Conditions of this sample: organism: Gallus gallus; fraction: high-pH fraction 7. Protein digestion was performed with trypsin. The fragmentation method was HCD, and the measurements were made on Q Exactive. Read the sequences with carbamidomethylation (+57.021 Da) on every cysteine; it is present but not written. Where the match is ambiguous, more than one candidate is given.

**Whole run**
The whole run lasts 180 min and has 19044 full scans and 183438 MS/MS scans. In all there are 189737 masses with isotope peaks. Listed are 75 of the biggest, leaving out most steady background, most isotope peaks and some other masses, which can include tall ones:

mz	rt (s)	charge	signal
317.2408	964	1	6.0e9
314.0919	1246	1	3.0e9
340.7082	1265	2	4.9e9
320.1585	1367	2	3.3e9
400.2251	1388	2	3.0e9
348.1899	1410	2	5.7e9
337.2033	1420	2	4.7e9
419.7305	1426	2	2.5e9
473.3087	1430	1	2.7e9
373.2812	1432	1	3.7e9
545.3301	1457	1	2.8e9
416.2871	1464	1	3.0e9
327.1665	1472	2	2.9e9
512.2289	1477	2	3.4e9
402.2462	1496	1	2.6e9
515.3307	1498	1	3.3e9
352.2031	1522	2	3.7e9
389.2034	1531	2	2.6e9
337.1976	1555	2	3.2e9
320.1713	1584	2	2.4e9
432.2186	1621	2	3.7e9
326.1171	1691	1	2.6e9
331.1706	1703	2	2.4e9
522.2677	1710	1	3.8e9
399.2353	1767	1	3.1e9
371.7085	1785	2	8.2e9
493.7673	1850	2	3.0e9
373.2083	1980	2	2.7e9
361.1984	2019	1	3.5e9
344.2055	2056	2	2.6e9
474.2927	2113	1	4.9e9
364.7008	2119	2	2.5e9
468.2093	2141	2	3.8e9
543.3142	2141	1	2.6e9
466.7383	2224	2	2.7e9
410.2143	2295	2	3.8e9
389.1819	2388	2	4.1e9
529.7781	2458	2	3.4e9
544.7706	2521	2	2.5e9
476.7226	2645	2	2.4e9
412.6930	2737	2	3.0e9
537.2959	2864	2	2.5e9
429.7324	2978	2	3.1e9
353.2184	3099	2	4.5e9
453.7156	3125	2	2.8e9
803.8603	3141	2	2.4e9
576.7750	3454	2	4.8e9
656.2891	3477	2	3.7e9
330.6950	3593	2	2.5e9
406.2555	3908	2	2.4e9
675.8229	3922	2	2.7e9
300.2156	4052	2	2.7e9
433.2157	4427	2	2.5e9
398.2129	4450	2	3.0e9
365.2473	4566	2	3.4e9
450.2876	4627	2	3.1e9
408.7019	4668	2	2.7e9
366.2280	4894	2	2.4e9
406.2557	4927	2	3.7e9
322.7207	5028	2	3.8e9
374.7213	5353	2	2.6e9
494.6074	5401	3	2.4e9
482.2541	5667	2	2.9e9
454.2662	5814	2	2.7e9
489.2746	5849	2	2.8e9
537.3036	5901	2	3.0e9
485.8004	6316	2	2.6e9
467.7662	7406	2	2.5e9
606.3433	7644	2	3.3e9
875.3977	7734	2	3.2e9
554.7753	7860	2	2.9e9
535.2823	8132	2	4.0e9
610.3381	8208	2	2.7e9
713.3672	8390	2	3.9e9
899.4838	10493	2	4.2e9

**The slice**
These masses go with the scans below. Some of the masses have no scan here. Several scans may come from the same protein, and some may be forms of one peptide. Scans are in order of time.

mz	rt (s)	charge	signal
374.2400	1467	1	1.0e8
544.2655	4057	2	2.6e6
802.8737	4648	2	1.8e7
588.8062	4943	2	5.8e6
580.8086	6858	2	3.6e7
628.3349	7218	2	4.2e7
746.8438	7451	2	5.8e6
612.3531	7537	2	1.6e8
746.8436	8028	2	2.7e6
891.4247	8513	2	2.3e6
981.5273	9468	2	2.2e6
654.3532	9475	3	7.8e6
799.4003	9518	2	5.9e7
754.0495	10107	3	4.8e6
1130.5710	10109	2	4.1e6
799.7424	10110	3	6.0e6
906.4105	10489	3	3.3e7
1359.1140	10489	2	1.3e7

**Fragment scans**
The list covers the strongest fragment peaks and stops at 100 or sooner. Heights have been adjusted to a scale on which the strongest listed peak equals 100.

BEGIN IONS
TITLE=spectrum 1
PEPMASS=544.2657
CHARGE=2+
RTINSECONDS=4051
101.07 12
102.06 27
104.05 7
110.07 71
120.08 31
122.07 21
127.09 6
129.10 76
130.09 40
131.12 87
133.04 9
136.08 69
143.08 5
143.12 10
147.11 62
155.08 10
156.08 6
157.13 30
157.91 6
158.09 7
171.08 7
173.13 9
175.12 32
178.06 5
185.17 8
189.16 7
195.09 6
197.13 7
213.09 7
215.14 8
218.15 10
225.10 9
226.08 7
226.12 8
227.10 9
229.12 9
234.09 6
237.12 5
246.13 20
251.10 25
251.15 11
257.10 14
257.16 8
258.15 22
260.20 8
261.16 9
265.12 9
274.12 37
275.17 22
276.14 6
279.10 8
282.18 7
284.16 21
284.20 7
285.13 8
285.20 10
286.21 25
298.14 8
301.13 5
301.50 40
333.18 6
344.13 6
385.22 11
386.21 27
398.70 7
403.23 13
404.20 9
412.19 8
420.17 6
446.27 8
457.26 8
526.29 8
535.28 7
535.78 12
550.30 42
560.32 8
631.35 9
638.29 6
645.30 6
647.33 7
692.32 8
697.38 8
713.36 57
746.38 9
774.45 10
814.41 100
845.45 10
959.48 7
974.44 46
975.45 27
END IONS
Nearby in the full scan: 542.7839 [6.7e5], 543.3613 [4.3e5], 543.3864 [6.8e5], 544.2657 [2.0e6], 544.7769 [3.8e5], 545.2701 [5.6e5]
Peptide candidates: {"LCTYFQQK": "very strong, 99%"}
From: INO80 complex subunit D (INO80D, Q53TQ3, Homo sapiens)
Peaks accounted for:
  814.41 y6
  129.10 y1-H2O
  136.08 imm(Y)
  147.11 y1
  713.36 y5
  974.44 y7
  550.30 y4
  130.09 y1-NH3
  274.12 b2
  120.08 imm(F)
  386.21 y3-NH3
  275.17 y2
  258.15 y2-NH3
  246.13 a2
  403.23 y3
  101.07 imm(Q)
  133.04 imm(C(cam))
  257.16 y2-H2O
  398.70 y6-H2O^2

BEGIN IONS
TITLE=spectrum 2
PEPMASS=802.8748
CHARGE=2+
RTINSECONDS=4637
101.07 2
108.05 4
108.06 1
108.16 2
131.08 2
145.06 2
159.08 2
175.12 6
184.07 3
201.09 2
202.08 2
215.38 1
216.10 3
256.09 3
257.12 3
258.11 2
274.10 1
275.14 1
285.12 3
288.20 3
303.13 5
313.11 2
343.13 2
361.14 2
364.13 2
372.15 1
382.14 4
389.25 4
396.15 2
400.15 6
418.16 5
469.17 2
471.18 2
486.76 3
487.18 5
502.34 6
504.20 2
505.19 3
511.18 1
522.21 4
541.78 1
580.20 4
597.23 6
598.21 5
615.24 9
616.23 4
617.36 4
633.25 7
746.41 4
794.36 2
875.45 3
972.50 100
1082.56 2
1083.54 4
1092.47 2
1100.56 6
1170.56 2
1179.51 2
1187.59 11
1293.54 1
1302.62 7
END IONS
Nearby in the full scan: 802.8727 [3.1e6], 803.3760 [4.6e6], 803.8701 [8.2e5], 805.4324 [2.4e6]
Peptide candidates: {"GSGTDSQPEEDLTIR": "very strong, 99%"}
From: N-alpha-acetyltransferase 30 (NAA30, A0A8V0Z1G4)
Peaks accounted for:
  972.50 y8
  1187.59 y10
  615.24 b7-H2O
  633.25 b7
  1302.62 y11
  400.15 b5-H2O
  1100.56 y9
  502.34 y4
  175.12 y1
  418.16 b5
  487.18 b6-H2O
  303.13 b4
  746.41 y6
  617.36 y5
  389.25 y3
  1083.54 y9-NH3
  616.23 b7-NH3
  285.12 b4-H2O
  875.45 y7
  256.09 int GTD-H2O
  505.19 b6
  486.76 y8^2
  288.20 y2
  216.10 int SQ
  184.07 b3-H2O
  361.14 int SGTD
  145.06 b2
  159.08 int GT
  101.07 imm(Q)
  1170.56 y10-NH3
  131.08 int GT-CO
  1082.56 y9-H2O
  202.08 b3
  794.36 prec-NH3^2
  275.14 a4
  541.78 y9-H2O^2
  274.10 int GTD

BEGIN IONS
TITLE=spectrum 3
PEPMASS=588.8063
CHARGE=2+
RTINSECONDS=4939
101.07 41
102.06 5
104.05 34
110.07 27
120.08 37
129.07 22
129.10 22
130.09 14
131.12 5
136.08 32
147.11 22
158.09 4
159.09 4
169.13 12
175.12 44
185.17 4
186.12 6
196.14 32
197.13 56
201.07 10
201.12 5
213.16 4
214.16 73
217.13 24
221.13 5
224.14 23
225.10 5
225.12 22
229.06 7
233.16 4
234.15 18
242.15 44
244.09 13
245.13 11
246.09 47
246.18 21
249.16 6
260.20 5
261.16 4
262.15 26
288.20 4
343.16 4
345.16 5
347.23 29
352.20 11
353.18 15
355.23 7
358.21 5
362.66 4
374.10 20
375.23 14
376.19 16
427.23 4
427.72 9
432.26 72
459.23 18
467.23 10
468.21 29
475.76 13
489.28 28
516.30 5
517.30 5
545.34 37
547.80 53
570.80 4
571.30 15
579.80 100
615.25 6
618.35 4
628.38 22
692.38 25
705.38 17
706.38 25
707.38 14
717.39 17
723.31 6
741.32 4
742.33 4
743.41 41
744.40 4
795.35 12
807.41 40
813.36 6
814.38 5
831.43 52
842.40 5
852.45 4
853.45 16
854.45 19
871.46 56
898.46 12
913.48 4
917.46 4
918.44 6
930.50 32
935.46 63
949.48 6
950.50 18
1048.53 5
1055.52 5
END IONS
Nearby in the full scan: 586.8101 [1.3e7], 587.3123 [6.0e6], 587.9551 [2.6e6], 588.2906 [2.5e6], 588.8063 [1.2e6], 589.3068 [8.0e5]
Peptide candidates: {"QIQDM(ox)LGLSR": "very strong, 99%"}
From: Protein transport protein Sec23A (SEC23A, Q5ZK03)
Peaks accounted for:
  579.80 prec-H2O^2
  214.16 a2
  432.26 y4
  935.46 y8
  871.46 y8-CH4SO
  175.12 y1
  242.15 b2
  101.07 a1
  743.41 y7-CH4SO
  807.41 y7
  545.34 y5
  104.05 imm(M)
  468.21 b4-NH3
  262.15 y2
  692.38 y6
  224.14 b2-H2O
  225.12 b2-NH3
  628.38 y6-CH4SO
  459.23 y8-H2O^2
  353.18 b3-NH3
  375.23 y3
  244.09 int QD
  352.20 b3-H2O
  245.13 y2-NH3
  467.23 b4-H2O
  918.44 y8-NH3
  615.25 b5-NH3
  201.12 int LS
  358.21 y3-NH3
  917.46 y8-H2O
  158.09 y1-NH3

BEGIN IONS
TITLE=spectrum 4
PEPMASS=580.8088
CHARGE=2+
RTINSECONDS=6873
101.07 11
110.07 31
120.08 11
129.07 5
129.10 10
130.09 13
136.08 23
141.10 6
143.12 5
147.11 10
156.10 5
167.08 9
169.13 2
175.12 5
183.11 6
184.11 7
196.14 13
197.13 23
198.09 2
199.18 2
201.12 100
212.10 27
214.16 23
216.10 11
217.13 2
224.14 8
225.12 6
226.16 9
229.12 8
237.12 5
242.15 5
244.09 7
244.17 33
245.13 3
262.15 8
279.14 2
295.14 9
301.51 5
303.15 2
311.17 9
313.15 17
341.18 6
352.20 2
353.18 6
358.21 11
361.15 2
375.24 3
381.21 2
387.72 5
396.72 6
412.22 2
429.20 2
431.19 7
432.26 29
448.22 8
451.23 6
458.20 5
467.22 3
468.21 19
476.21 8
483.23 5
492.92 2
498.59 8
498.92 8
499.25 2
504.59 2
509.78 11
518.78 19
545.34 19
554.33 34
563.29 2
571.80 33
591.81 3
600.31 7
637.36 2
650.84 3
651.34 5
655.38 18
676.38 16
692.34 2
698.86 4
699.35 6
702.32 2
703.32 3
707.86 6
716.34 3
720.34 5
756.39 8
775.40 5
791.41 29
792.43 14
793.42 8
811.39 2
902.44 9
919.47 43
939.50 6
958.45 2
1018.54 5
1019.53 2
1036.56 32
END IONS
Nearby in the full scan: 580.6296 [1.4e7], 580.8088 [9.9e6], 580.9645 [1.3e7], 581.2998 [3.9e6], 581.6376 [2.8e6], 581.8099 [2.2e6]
Against scan 3, this peptide measures about 15.99 Da lighter. Recurring here: that scan's b2, y1, y2, y3, y4 and y5. Shifted by that mass: scan 3's y6 to 676.38, y7 to 791.41, y8 to 919.47.
Peptide candidates: {"QIQDMLGLSR": "very strong, 99%"}
From: Protein transport protein Sec23A (SEC23A, Q5ZK03)
Peaks accounted for:
  919.47 y8
  571.80 prec-H2O^2
  432.26 y4
  791.41 y7
  214.16 a2
  545.34 y5
  468.21 b4-NH3
  676.38 y6
  101.07 a1
  358.21 y3-NH3
  902.44 y8-NH3
  224.14 b2-H2O
  262.15 y2
  353.18 b3-NH3
  225.12 b2-NH3
  451.23 y8-H2O^2
  242.15 b2
  175.12 y1
  375.24 y3
  467.22 b4-H2O
  245.13 y2-NH3
  352.20 b3-H2O

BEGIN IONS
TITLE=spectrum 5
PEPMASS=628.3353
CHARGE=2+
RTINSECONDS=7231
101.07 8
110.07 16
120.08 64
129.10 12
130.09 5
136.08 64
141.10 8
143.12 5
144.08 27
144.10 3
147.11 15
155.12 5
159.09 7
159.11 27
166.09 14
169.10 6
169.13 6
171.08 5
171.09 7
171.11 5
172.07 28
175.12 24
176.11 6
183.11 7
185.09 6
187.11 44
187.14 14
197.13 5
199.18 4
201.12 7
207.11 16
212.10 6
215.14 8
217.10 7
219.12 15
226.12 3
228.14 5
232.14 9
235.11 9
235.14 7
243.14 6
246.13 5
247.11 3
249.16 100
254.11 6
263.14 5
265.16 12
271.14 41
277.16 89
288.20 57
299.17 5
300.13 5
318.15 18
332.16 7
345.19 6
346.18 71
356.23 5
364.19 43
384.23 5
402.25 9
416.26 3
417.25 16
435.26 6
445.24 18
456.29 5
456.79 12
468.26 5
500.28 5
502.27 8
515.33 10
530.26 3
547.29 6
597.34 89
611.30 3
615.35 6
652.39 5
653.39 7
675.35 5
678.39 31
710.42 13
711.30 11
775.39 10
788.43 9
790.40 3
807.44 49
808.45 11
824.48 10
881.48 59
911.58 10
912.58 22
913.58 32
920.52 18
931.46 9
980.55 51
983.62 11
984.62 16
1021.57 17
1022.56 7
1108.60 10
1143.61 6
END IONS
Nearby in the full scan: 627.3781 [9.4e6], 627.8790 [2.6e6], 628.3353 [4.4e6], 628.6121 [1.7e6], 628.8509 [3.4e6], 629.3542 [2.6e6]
Peptide candidates: {"FSTIEYIVQR": "very strong, 99%"}
From: Protein transport protein Sec23A (SEC23A, Q5ZK03)
Peaks accounted for:
  136.08 imm(Y)
  120.08 imm(F)
  807.44 y6
  678.39 y5
  175.12 y1
  920.52 y7
  318.15 b3-H2O
  1021.57 y8
  207.11 a2
  1108.60 y9
  515.33 y4
  235.11 b2
  402.25 y3
  101.07 imm(Q)
  217.10 b2-H2O
  790.40 y6-NH3

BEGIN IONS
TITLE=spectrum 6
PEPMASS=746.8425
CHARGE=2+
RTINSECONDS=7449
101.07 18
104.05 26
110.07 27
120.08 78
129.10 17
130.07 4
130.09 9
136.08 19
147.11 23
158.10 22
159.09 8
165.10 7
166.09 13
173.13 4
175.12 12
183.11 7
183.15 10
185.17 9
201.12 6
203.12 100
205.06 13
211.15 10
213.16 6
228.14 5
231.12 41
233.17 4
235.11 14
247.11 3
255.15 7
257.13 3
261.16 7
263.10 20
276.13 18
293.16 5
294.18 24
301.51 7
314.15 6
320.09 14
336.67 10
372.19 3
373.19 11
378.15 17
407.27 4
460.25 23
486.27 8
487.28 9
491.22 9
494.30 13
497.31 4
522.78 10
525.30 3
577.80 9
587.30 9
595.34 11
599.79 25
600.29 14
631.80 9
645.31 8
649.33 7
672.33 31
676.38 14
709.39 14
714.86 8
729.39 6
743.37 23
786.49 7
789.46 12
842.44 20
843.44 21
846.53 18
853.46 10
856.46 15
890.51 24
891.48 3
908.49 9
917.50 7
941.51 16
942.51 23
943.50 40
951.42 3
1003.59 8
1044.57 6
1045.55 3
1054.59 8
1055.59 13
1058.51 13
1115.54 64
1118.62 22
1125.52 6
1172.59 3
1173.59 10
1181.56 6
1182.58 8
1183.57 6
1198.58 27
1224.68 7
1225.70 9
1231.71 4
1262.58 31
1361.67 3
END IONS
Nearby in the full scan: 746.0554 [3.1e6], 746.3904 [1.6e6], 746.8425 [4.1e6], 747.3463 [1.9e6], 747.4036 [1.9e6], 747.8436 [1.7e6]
Peptide candidates: {"MVM(ox)GDSFNTSLFK": "very strong, 99%"}
From: Protein transport protein Sec23A (SEC23A, Q5ZK03) (or a close relative)
Peaks accounted for:
  203.12 a2
  120.08 imm(F)
  1115.54 y10
  231.12 b2
  943.50 y8
  672.33 y12-H2O^2
  1262.58 y11
  1198.58 y11-CH4SO
  104.05 imm(M)
  599.79 y11-CH4SO^2
  294.18 y2
  147.11 y1
  129.10 y1-H2O
  378.15 b3
  856.46 y7
  709.39 y6
  320.09 int M(ox)GD
  494.30 y4
  1058.51 y9
  595.34 y5
  130.09 y1-NH3
  631.80 y11^2
  314.15 b3-CH4SO
  407.27 y3
  1361.67 y12

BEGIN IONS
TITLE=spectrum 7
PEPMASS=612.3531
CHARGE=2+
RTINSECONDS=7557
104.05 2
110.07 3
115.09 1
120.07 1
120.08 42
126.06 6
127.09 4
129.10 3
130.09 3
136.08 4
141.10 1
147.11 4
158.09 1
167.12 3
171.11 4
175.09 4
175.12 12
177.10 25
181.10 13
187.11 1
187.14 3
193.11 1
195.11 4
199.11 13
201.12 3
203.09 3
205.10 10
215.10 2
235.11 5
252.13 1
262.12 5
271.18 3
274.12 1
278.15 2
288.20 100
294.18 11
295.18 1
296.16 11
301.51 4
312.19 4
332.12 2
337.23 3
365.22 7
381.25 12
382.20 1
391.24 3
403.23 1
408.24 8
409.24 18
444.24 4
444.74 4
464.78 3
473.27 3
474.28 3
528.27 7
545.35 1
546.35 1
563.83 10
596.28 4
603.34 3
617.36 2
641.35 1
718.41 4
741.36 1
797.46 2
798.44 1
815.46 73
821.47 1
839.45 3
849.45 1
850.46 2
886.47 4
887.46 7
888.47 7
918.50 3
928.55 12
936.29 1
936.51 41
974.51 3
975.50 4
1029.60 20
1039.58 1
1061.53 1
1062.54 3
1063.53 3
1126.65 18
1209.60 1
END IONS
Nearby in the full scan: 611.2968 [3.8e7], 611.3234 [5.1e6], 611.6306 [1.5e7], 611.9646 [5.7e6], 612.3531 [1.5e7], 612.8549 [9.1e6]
Peptide candidates: {"PPTLPTTIDIR": "very strong, 99%"}
From: Sidoreflexin (SFXN3, A0A8V0Z3V5)
Peaks accounted for:
  288.20 y2
  815.46 y7
  936.51 b9
  177.10 b2-H2O
  1029.60 y9
  409.24 b4
  1126.65 y10
  181.10 int PT-H2O
  199.11 int PT
  381.25 a4
  928.55 y8
  175.12 y1
  296.16 b3
  294.18 int PTL-H2O
  563.83 y10^2
  408.24 y7^2
  528.27 int PTTID
  195.11 b2
  171.11 int PT-CO
  718.41 y6
  312.19 int PTL
  271.18 y2-NH3
  918.50 b9-H2O
  464.78 y8^2
  391.24 b4-H2O
  167.12 a2
  603.34 prec-H2O^2
  617.36 y5
  278.15 b3-H2O
  797.46 y7-H2O
  641.35 int PTTIDI
  798.44 y7-NH3
  158.09 y1-NH3
  403.23 y3

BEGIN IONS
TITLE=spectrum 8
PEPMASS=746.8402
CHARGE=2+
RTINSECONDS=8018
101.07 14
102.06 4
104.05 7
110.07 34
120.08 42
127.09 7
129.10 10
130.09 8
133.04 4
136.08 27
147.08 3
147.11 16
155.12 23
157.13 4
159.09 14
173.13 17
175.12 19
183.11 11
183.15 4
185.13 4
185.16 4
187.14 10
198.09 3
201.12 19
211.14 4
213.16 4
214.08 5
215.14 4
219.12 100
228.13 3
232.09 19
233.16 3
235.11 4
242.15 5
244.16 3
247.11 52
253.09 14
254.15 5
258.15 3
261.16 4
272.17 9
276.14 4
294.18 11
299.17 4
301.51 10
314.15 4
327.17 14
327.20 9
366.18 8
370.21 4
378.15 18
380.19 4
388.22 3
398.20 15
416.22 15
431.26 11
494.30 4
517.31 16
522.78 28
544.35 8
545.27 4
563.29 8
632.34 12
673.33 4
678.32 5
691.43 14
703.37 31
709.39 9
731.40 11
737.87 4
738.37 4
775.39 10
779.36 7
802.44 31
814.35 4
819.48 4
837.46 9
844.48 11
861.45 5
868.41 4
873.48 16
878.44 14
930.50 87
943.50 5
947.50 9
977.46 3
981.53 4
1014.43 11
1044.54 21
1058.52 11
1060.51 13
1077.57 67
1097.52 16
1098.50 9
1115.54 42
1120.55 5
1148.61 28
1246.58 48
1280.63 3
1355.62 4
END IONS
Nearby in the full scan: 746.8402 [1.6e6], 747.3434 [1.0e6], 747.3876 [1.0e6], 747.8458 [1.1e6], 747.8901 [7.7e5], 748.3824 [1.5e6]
Same precursor as scan 6, but 9 min later. A modification may sit on another residue here, which would move the fragments between the two sites. The peaks in common include that scan's b3, y1, y2, y4, y6, y8, y9 and y10.
Peptide candidates: {"M(ox)VMGDSFNTSLFK": "strong, 90%"}
From: Protein transport protein Sec23A (SEC23A, Q5ZK03) (or a close relative)
Peaks accounted for:
  219.12 a2
  247.11 b2
  1246.58 y11
  120.08 imm(F)
  1115.54 y10
  378.15 b3
  147.11 y1
  1097.52 y10-H2O
  416.22 int NTSL
  294.18 y2
  183.11 b2-CH4SO
  1058.52 y9
  129.10 y1-H2O
  1098.50 y10-NH3
  709.39 y6
  130.09 y1-NH3
  104.05 imm(M)
  943.50 y8
  314.15 b3-CH4SO
  494.30 y4
  673.33 y12^2

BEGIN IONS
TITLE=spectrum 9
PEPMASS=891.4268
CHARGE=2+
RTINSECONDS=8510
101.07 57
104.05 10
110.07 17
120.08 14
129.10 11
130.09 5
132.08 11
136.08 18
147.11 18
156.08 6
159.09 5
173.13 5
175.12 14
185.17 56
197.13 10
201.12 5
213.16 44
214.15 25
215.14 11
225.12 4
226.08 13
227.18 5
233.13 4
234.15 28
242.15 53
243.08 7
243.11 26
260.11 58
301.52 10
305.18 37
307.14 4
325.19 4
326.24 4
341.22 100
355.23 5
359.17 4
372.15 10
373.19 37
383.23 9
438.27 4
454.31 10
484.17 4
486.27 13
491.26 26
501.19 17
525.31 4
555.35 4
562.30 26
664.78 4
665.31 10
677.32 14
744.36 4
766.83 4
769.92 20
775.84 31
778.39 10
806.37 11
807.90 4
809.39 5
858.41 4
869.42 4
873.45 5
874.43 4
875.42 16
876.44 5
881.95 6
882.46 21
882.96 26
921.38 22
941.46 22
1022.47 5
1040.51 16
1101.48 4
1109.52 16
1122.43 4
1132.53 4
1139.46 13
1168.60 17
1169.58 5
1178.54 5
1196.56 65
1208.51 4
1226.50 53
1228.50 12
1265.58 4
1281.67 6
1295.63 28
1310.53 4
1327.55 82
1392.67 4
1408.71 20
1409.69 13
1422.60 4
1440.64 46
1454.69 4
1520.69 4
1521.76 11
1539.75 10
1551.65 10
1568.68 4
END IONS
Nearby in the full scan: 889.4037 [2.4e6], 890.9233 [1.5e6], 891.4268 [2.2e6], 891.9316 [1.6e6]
Peptide candidates: {"NQEEIQVYIMQVCK": "strong, 90%"}
From: Armadillo repeat containing 10 (ARMC10, A0A8V0Y2S1)
Peaks accounted for:
  101.07 imm(Q)
  243.11 b2
  941.46 y7
  147.11 y1
  136.08 imm(Y)
  501.19 b4
  1168.60 y9
  1040.51 y8
  226.08 b2-NH3
  129.10 y1-H2O
  1521.76 y12-H2O
  104.05 imm(M)
  665.31 y5
  778.39 y6
  372.15 b3
  1539.75 y12
  1281.67 y10
  130.09 y1-NH3
  307.14 y2
  484.17 b4-NH3
  1392.67 y11-H2O

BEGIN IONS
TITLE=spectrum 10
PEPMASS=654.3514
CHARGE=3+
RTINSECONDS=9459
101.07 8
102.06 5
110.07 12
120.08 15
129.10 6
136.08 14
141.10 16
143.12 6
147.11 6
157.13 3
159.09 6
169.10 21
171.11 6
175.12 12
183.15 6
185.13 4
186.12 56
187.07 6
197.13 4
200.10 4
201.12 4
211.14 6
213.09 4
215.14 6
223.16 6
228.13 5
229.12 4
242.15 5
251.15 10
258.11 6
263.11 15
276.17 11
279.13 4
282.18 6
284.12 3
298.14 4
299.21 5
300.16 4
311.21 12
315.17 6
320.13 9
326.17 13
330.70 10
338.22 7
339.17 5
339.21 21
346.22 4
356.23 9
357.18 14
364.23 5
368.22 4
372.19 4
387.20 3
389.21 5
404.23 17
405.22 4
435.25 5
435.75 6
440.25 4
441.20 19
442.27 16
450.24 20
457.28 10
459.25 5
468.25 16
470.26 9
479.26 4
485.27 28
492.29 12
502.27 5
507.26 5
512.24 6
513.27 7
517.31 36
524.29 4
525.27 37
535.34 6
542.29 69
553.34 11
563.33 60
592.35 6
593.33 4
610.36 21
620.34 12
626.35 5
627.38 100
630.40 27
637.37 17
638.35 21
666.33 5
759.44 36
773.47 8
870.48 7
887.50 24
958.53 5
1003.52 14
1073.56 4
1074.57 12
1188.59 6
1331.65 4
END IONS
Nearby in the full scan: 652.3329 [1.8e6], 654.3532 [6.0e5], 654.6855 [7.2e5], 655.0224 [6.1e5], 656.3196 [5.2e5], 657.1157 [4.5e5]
Peptide candidates: {"HLLQAPLDDAQEILQTR": "very strong, 99%"}
From: Protein transport protein Sec23A (SEC23A, Q5ZK03)
Peaks accounted for:
  563.33 b5
  517.31 y4
  759.44 y6
  630.40 y5
  887.50 y7
  441.20 int PLDD
  404.23 y3
  1003.52 b9
  326.17 int PLD
  492.29 b4
  1074.57 b10
  110.07 imm(H)
  175.12 y1
  276.17 y2
  251.15 b2
  330.70 b6^2
  773.47 b7
  101.07 imm(Q)
  870.48 b8-H2O
  1188.59 y10
  282.18 int APL
  535.34 a5
  512.24 int PLDDA
  435.75 b8-H2O^2
  223.16 a2
  435.25 y7-H2O^2
  666.33 b12^2
  364.23 b3
  502.27 b9^2
  958.53 y8
  102.06 imm(E)
  1331.65 b12
  346.22 b3-H2O
  1073.56 y9
  387.20 y3-NH3

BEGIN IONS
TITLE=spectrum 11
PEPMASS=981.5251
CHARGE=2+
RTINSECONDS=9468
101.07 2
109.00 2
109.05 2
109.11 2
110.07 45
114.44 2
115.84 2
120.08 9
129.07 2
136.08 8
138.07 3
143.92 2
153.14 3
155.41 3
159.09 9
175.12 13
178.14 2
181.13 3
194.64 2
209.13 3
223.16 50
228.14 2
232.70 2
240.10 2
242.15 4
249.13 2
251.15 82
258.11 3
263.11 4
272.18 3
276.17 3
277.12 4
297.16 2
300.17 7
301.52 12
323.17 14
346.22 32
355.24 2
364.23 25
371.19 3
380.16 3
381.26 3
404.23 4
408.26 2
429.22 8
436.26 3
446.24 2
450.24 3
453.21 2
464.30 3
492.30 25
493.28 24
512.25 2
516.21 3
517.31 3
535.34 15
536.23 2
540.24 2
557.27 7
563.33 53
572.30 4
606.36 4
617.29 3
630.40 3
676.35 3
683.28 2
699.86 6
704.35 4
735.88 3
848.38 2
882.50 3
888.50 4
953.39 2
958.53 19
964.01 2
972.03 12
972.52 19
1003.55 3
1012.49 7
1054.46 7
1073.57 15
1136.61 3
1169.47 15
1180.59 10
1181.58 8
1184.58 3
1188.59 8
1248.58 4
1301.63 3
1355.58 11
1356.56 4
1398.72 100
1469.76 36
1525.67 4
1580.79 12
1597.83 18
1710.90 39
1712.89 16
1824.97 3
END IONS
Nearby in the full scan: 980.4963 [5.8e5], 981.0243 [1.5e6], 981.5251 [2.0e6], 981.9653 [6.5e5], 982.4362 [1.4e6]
Peptide candidates: {"HLLQAPLDDAQEILQTR as its M+1 isotope": "very strong, 99%"}
From: Protein transport protein Sec23A (SEC23A, Q5ZK03)
Peaks accounted for:
  1398.72 y12
  251.15 b2
  563.33 b5
  223.16 a2
  110.07 imm(H)
  1710.90 y15
  1469.76 y13
  346.22 b3-H2O
  364.23 b3
  492.30 b4
  972.52 prec-NH3^2
  958.53 y8
  1597.83 y14
  535.34 a5
  1073.57 y9
  175.12 y1
  1580.79 y14-NH3
  972.03 prec-H2O^2
  1188.59 y10
  699.86 y12^2
  404.23 y3
  888.50 b8
  242.15 int LQ
  258.11 int QE
  630.40 y5
  517.31 y4
  276.17 y2
  371.19 int QEI
  464.30 a4
  101.07 imm(Q)
  297.16 int QAP
  240.10 int QE-H2O

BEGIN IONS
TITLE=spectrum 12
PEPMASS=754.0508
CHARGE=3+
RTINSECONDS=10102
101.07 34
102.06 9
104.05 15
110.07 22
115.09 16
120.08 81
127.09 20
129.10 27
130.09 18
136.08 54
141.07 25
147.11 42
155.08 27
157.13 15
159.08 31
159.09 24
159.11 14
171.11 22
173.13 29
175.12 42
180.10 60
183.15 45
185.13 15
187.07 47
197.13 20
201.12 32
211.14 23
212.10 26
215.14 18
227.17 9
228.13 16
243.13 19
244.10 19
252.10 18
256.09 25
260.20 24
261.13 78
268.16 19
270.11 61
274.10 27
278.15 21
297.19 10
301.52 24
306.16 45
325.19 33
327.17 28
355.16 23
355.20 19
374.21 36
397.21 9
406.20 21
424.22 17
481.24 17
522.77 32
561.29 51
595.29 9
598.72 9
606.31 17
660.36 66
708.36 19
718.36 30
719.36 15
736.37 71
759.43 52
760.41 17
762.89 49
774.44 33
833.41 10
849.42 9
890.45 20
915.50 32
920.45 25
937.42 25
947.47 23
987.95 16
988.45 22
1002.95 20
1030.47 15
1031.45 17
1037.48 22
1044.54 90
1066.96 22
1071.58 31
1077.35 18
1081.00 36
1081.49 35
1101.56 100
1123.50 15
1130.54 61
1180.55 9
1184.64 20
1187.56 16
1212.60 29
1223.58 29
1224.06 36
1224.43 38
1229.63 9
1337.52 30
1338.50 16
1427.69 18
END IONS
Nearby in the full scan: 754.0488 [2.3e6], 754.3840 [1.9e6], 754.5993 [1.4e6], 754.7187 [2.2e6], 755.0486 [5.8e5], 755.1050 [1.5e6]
Peptide candidates: {"IM(ox)LFTGGPPTQGPGMVVGDELK": "very strong, 99%"}
From: Protein transport protein Sec23A (SEC23A, Q5ZK03) (or a close relative)
Peaks accounted for:
  1101.56 y11
  1044.54 y10
  120.08 imm(F)
  261.13 b2
  736.37 b7
  660.36 y6
  759.43 y7
  561.29 y5
  762.89 y15^2
  147.11 y1
  374.21 b3
  101.07 imm(Q)
  522.77 y10^2
  718.36 b7-H2O
  1212.60 y12-NH3
  129.10 y1-H2O
  212.10 int GGP
  260.20 y2
  947.47 y9
  890.45 y8
  197.13 b2-CH4SO
  1427.69 y14
  130.09 y1-NH3
  424.22 int PPTQ
  606.31 y12-H2O^2
  481.24 int PPTQG
  104.05 imm(M)
  833.41 b8
  1229.63 y12
  102.06 imm(E)

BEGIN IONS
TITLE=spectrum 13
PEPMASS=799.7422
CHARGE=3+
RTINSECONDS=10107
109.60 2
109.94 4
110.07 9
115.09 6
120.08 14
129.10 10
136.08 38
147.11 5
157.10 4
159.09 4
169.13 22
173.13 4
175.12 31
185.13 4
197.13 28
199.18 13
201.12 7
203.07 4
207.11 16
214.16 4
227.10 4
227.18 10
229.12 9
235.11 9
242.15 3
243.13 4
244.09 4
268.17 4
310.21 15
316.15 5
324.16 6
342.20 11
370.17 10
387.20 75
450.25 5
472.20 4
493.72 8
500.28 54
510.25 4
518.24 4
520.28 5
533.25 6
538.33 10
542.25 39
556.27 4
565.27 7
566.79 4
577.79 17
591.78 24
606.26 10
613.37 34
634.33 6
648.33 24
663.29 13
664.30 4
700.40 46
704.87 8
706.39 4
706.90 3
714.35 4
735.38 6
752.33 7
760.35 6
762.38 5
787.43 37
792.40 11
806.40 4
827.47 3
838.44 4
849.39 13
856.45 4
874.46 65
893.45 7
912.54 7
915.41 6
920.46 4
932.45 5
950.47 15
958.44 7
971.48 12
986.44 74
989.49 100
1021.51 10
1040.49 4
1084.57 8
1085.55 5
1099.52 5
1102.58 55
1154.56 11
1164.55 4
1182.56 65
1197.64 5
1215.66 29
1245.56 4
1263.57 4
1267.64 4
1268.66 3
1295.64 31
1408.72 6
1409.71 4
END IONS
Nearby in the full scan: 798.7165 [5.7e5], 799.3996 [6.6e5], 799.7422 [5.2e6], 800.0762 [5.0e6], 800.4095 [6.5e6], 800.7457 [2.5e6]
Peptide candidates: {"AYSFHGPPEPVLLDSSSILPDR": "very strong, 99%"}
From: Protein transport protein Sec23A (SEC23A, Q5ZK03)
Peaks accounted for:
  989.49 y9
  387.20 y3
  986.44 b9
  874.46 y8
  1182.56 b11
  1102.58 y10
  500.28 y4
  700.40 y6
  542.25 b10^2
  136.08 imm(Y)
  787.43 y7
  613.37 y5
  1295.64 b12
  175.12 y1
  1215.66 y11
  197.13 int PV
  648.33 b12^2
  591.78 b11^2
  169.13 int PV-CO
  207.11 a2
  310.21 int PVL
  120.08 imm(F)
  663.29 b6
  199.18 int LL-CO
  971.48 y9-H2O
  342.20 int LLD
  1154.56 a11
  370.17 y3-NH3
  227.18 int LL
  606.26 b5
  538.33 int PVLLD
  110.07 imm(H)
  235.11 b2
  229.12 int LD
  704.87 b13^2
  1084.57 y10-H2O
  493.72 b9^2
  201.12 int SI
  958.44 a9
  760.35 b7
  1408.72 b13
  533.25 b10-H2O^2
  324.16 int PPE
  762.38 b14^2
  316.15 int LDS
  1197.64 y11-H2O
  1085.55 y10-NH3
  520.28 int PPEPV
  173.13 int SI-CO
  706.39 y13^2
  1164.55 b11-H2O
  856.45 y8-H2O
  203.07 int DS
  227.10 int PE

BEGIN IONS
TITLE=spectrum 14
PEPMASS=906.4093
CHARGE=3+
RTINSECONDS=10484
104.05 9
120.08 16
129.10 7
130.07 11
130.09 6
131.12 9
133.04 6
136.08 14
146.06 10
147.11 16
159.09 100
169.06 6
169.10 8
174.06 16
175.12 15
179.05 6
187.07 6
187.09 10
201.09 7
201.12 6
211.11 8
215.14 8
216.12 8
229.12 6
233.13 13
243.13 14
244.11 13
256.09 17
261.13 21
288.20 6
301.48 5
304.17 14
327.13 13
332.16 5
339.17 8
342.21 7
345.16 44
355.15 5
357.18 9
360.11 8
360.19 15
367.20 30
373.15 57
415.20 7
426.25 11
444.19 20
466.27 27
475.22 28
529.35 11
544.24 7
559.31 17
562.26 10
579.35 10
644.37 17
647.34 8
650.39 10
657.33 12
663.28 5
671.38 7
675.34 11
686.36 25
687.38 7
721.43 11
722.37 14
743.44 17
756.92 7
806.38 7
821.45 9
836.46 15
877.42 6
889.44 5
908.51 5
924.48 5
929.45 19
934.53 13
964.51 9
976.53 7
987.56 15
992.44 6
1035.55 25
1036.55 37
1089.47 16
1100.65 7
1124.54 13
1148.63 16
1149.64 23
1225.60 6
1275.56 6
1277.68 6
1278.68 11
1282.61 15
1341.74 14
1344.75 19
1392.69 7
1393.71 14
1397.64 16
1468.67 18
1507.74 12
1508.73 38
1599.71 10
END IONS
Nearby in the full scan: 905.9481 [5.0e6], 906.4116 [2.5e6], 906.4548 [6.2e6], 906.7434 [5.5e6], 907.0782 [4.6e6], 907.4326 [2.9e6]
Peptide candidates: {"AGWNAYIDNLMADGTCQDAAIVGYK": "strong, 90%"}
From: Profilin-1 (PFN1, P07737, Homo sapiens)
Peaks accounted for:
  159.09 imm(W)
  367.20 y3
  466.27 y4
  1468.67 y14
  147.11 y1
  1397.64 y13
  836.46 y8
  1282.61 y12
  136.08 imm(Y)
  1124.54 y10
  721.43 y7
  579.35 y5
  650.39 y6
  1599.71 y15
  964.51 y9
  104.05 imm(M)
  129.10 y1-H2O
  133.04 imm(C(cam))
  130.09 y1-NH3
  1225.60 y11

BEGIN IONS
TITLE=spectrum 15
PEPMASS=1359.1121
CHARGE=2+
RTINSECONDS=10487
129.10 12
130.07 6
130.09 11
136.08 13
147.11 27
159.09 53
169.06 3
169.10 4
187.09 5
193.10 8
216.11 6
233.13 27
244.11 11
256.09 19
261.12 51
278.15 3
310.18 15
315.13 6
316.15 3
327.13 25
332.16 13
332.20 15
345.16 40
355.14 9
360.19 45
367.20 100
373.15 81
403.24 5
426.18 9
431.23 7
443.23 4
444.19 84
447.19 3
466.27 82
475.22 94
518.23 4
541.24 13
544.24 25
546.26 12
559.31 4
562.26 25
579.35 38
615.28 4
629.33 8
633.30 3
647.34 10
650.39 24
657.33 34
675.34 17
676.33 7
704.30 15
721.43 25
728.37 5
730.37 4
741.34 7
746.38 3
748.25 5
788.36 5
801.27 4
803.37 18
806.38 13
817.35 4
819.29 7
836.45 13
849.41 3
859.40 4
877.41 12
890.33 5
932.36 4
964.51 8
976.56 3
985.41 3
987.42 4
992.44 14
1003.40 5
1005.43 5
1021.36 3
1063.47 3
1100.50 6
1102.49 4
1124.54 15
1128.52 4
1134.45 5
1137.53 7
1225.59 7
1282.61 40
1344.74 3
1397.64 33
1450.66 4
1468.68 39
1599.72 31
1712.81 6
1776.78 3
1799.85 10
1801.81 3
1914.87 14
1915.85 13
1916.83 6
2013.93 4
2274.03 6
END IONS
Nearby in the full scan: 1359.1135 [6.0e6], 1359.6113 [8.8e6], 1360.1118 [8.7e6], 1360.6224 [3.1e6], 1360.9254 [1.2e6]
Same neutral mass as scan 14, in a different charge state and at about the same time. The peaks in common include that scan's y8, y9, y10, y11, y12, y13, y14 and y15.
Peptide candidates: {"AGWNAYIDNLMADGTCQDAAIVGYK": "strong, 90%"}
From: Profilin-1 (PFN1, P07737, Homo sapiens)
Peaks accounted for:
  367.20 y3
  466.27 y4
  159.09 imm(W)
  1282.61 y12
  1468.68 y14
  579.35 y5
  1397.64 y13
  1599.72 y15
  147.11 y1
  721.43 y7
  650.39 y6
  1124.54 y10
  310.18 y2
  136.08 imm(Y)
  836.45 y8
  129.10 y1-H2O
  130.09 y1-NH3
  964.51 y9
  1225.59 y11
  1712.81 y16
  315.13 int QDA
  1450.66 y14-H2O

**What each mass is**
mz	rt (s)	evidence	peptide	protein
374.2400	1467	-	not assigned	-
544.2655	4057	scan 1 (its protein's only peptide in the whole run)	LCTYFQQK	INO80D (rests on one peptide)
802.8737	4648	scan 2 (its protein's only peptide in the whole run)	GSGTDSQPEEDLTIR	NAA30 (rests on one peptide)
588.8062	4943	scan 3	QIQDM(ox)LGLSR	SEC23A
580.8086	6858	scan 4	QIQDMLGLSR	SEC23A
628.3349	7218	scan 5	FSTIEYIVQR	SEC23A
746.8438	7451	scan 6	MVM(ox)GDSFNTSLFK	SEC23A (or a close relative)
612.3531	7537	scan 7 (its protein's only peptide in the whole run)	PPTLPTTIDIR	SFXN3 (rests on one peptide)
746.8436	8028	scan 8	M(ox)VMGDSFNTSLFK	SEC23A (or a close relative)
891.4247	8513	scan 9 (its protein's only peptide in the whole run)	NQEEIQVYIMQVCK	ARMC10 (rests on one peptide)
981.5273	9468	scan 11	HLLQAPLDDAQEILQTR as its M+1 isotope	SEC23A
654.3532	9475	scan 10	HLLQAPLDDAQEILQTR	SEC23A
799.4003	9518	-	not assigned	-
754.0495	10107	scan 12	IM(ox)LFTGGPPTQGPGMVVGDELK	SEC23A (or a close relative)
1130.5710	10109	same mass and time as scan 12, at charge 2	IM(ox)LFTGGPPTQGPGMVVGDELK	SEC23A (or a close relative)
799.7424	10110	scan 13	AYSFHGPPEPVLLDSSSILPDR	SEC23A
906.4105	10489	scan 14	AGWNAYIDNLMADGTCQDAAIVGYK	PFN1
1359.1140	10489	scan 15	AGWNAYIDNLMADGTCQDAAIVGYK	PFN1

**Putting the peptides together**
- Scans 3, 4, 5, 6, 8, 10, 11, 12 and 13: 6 peptides of Protein transport protein Sec23A (SEC23A, Q5ZK03). These scans cover residues 114-123, 199-208, 288-309, 373-385, 627-648 and 685-701 of its 767 residues. 2 of the peptides could also come from a close relative.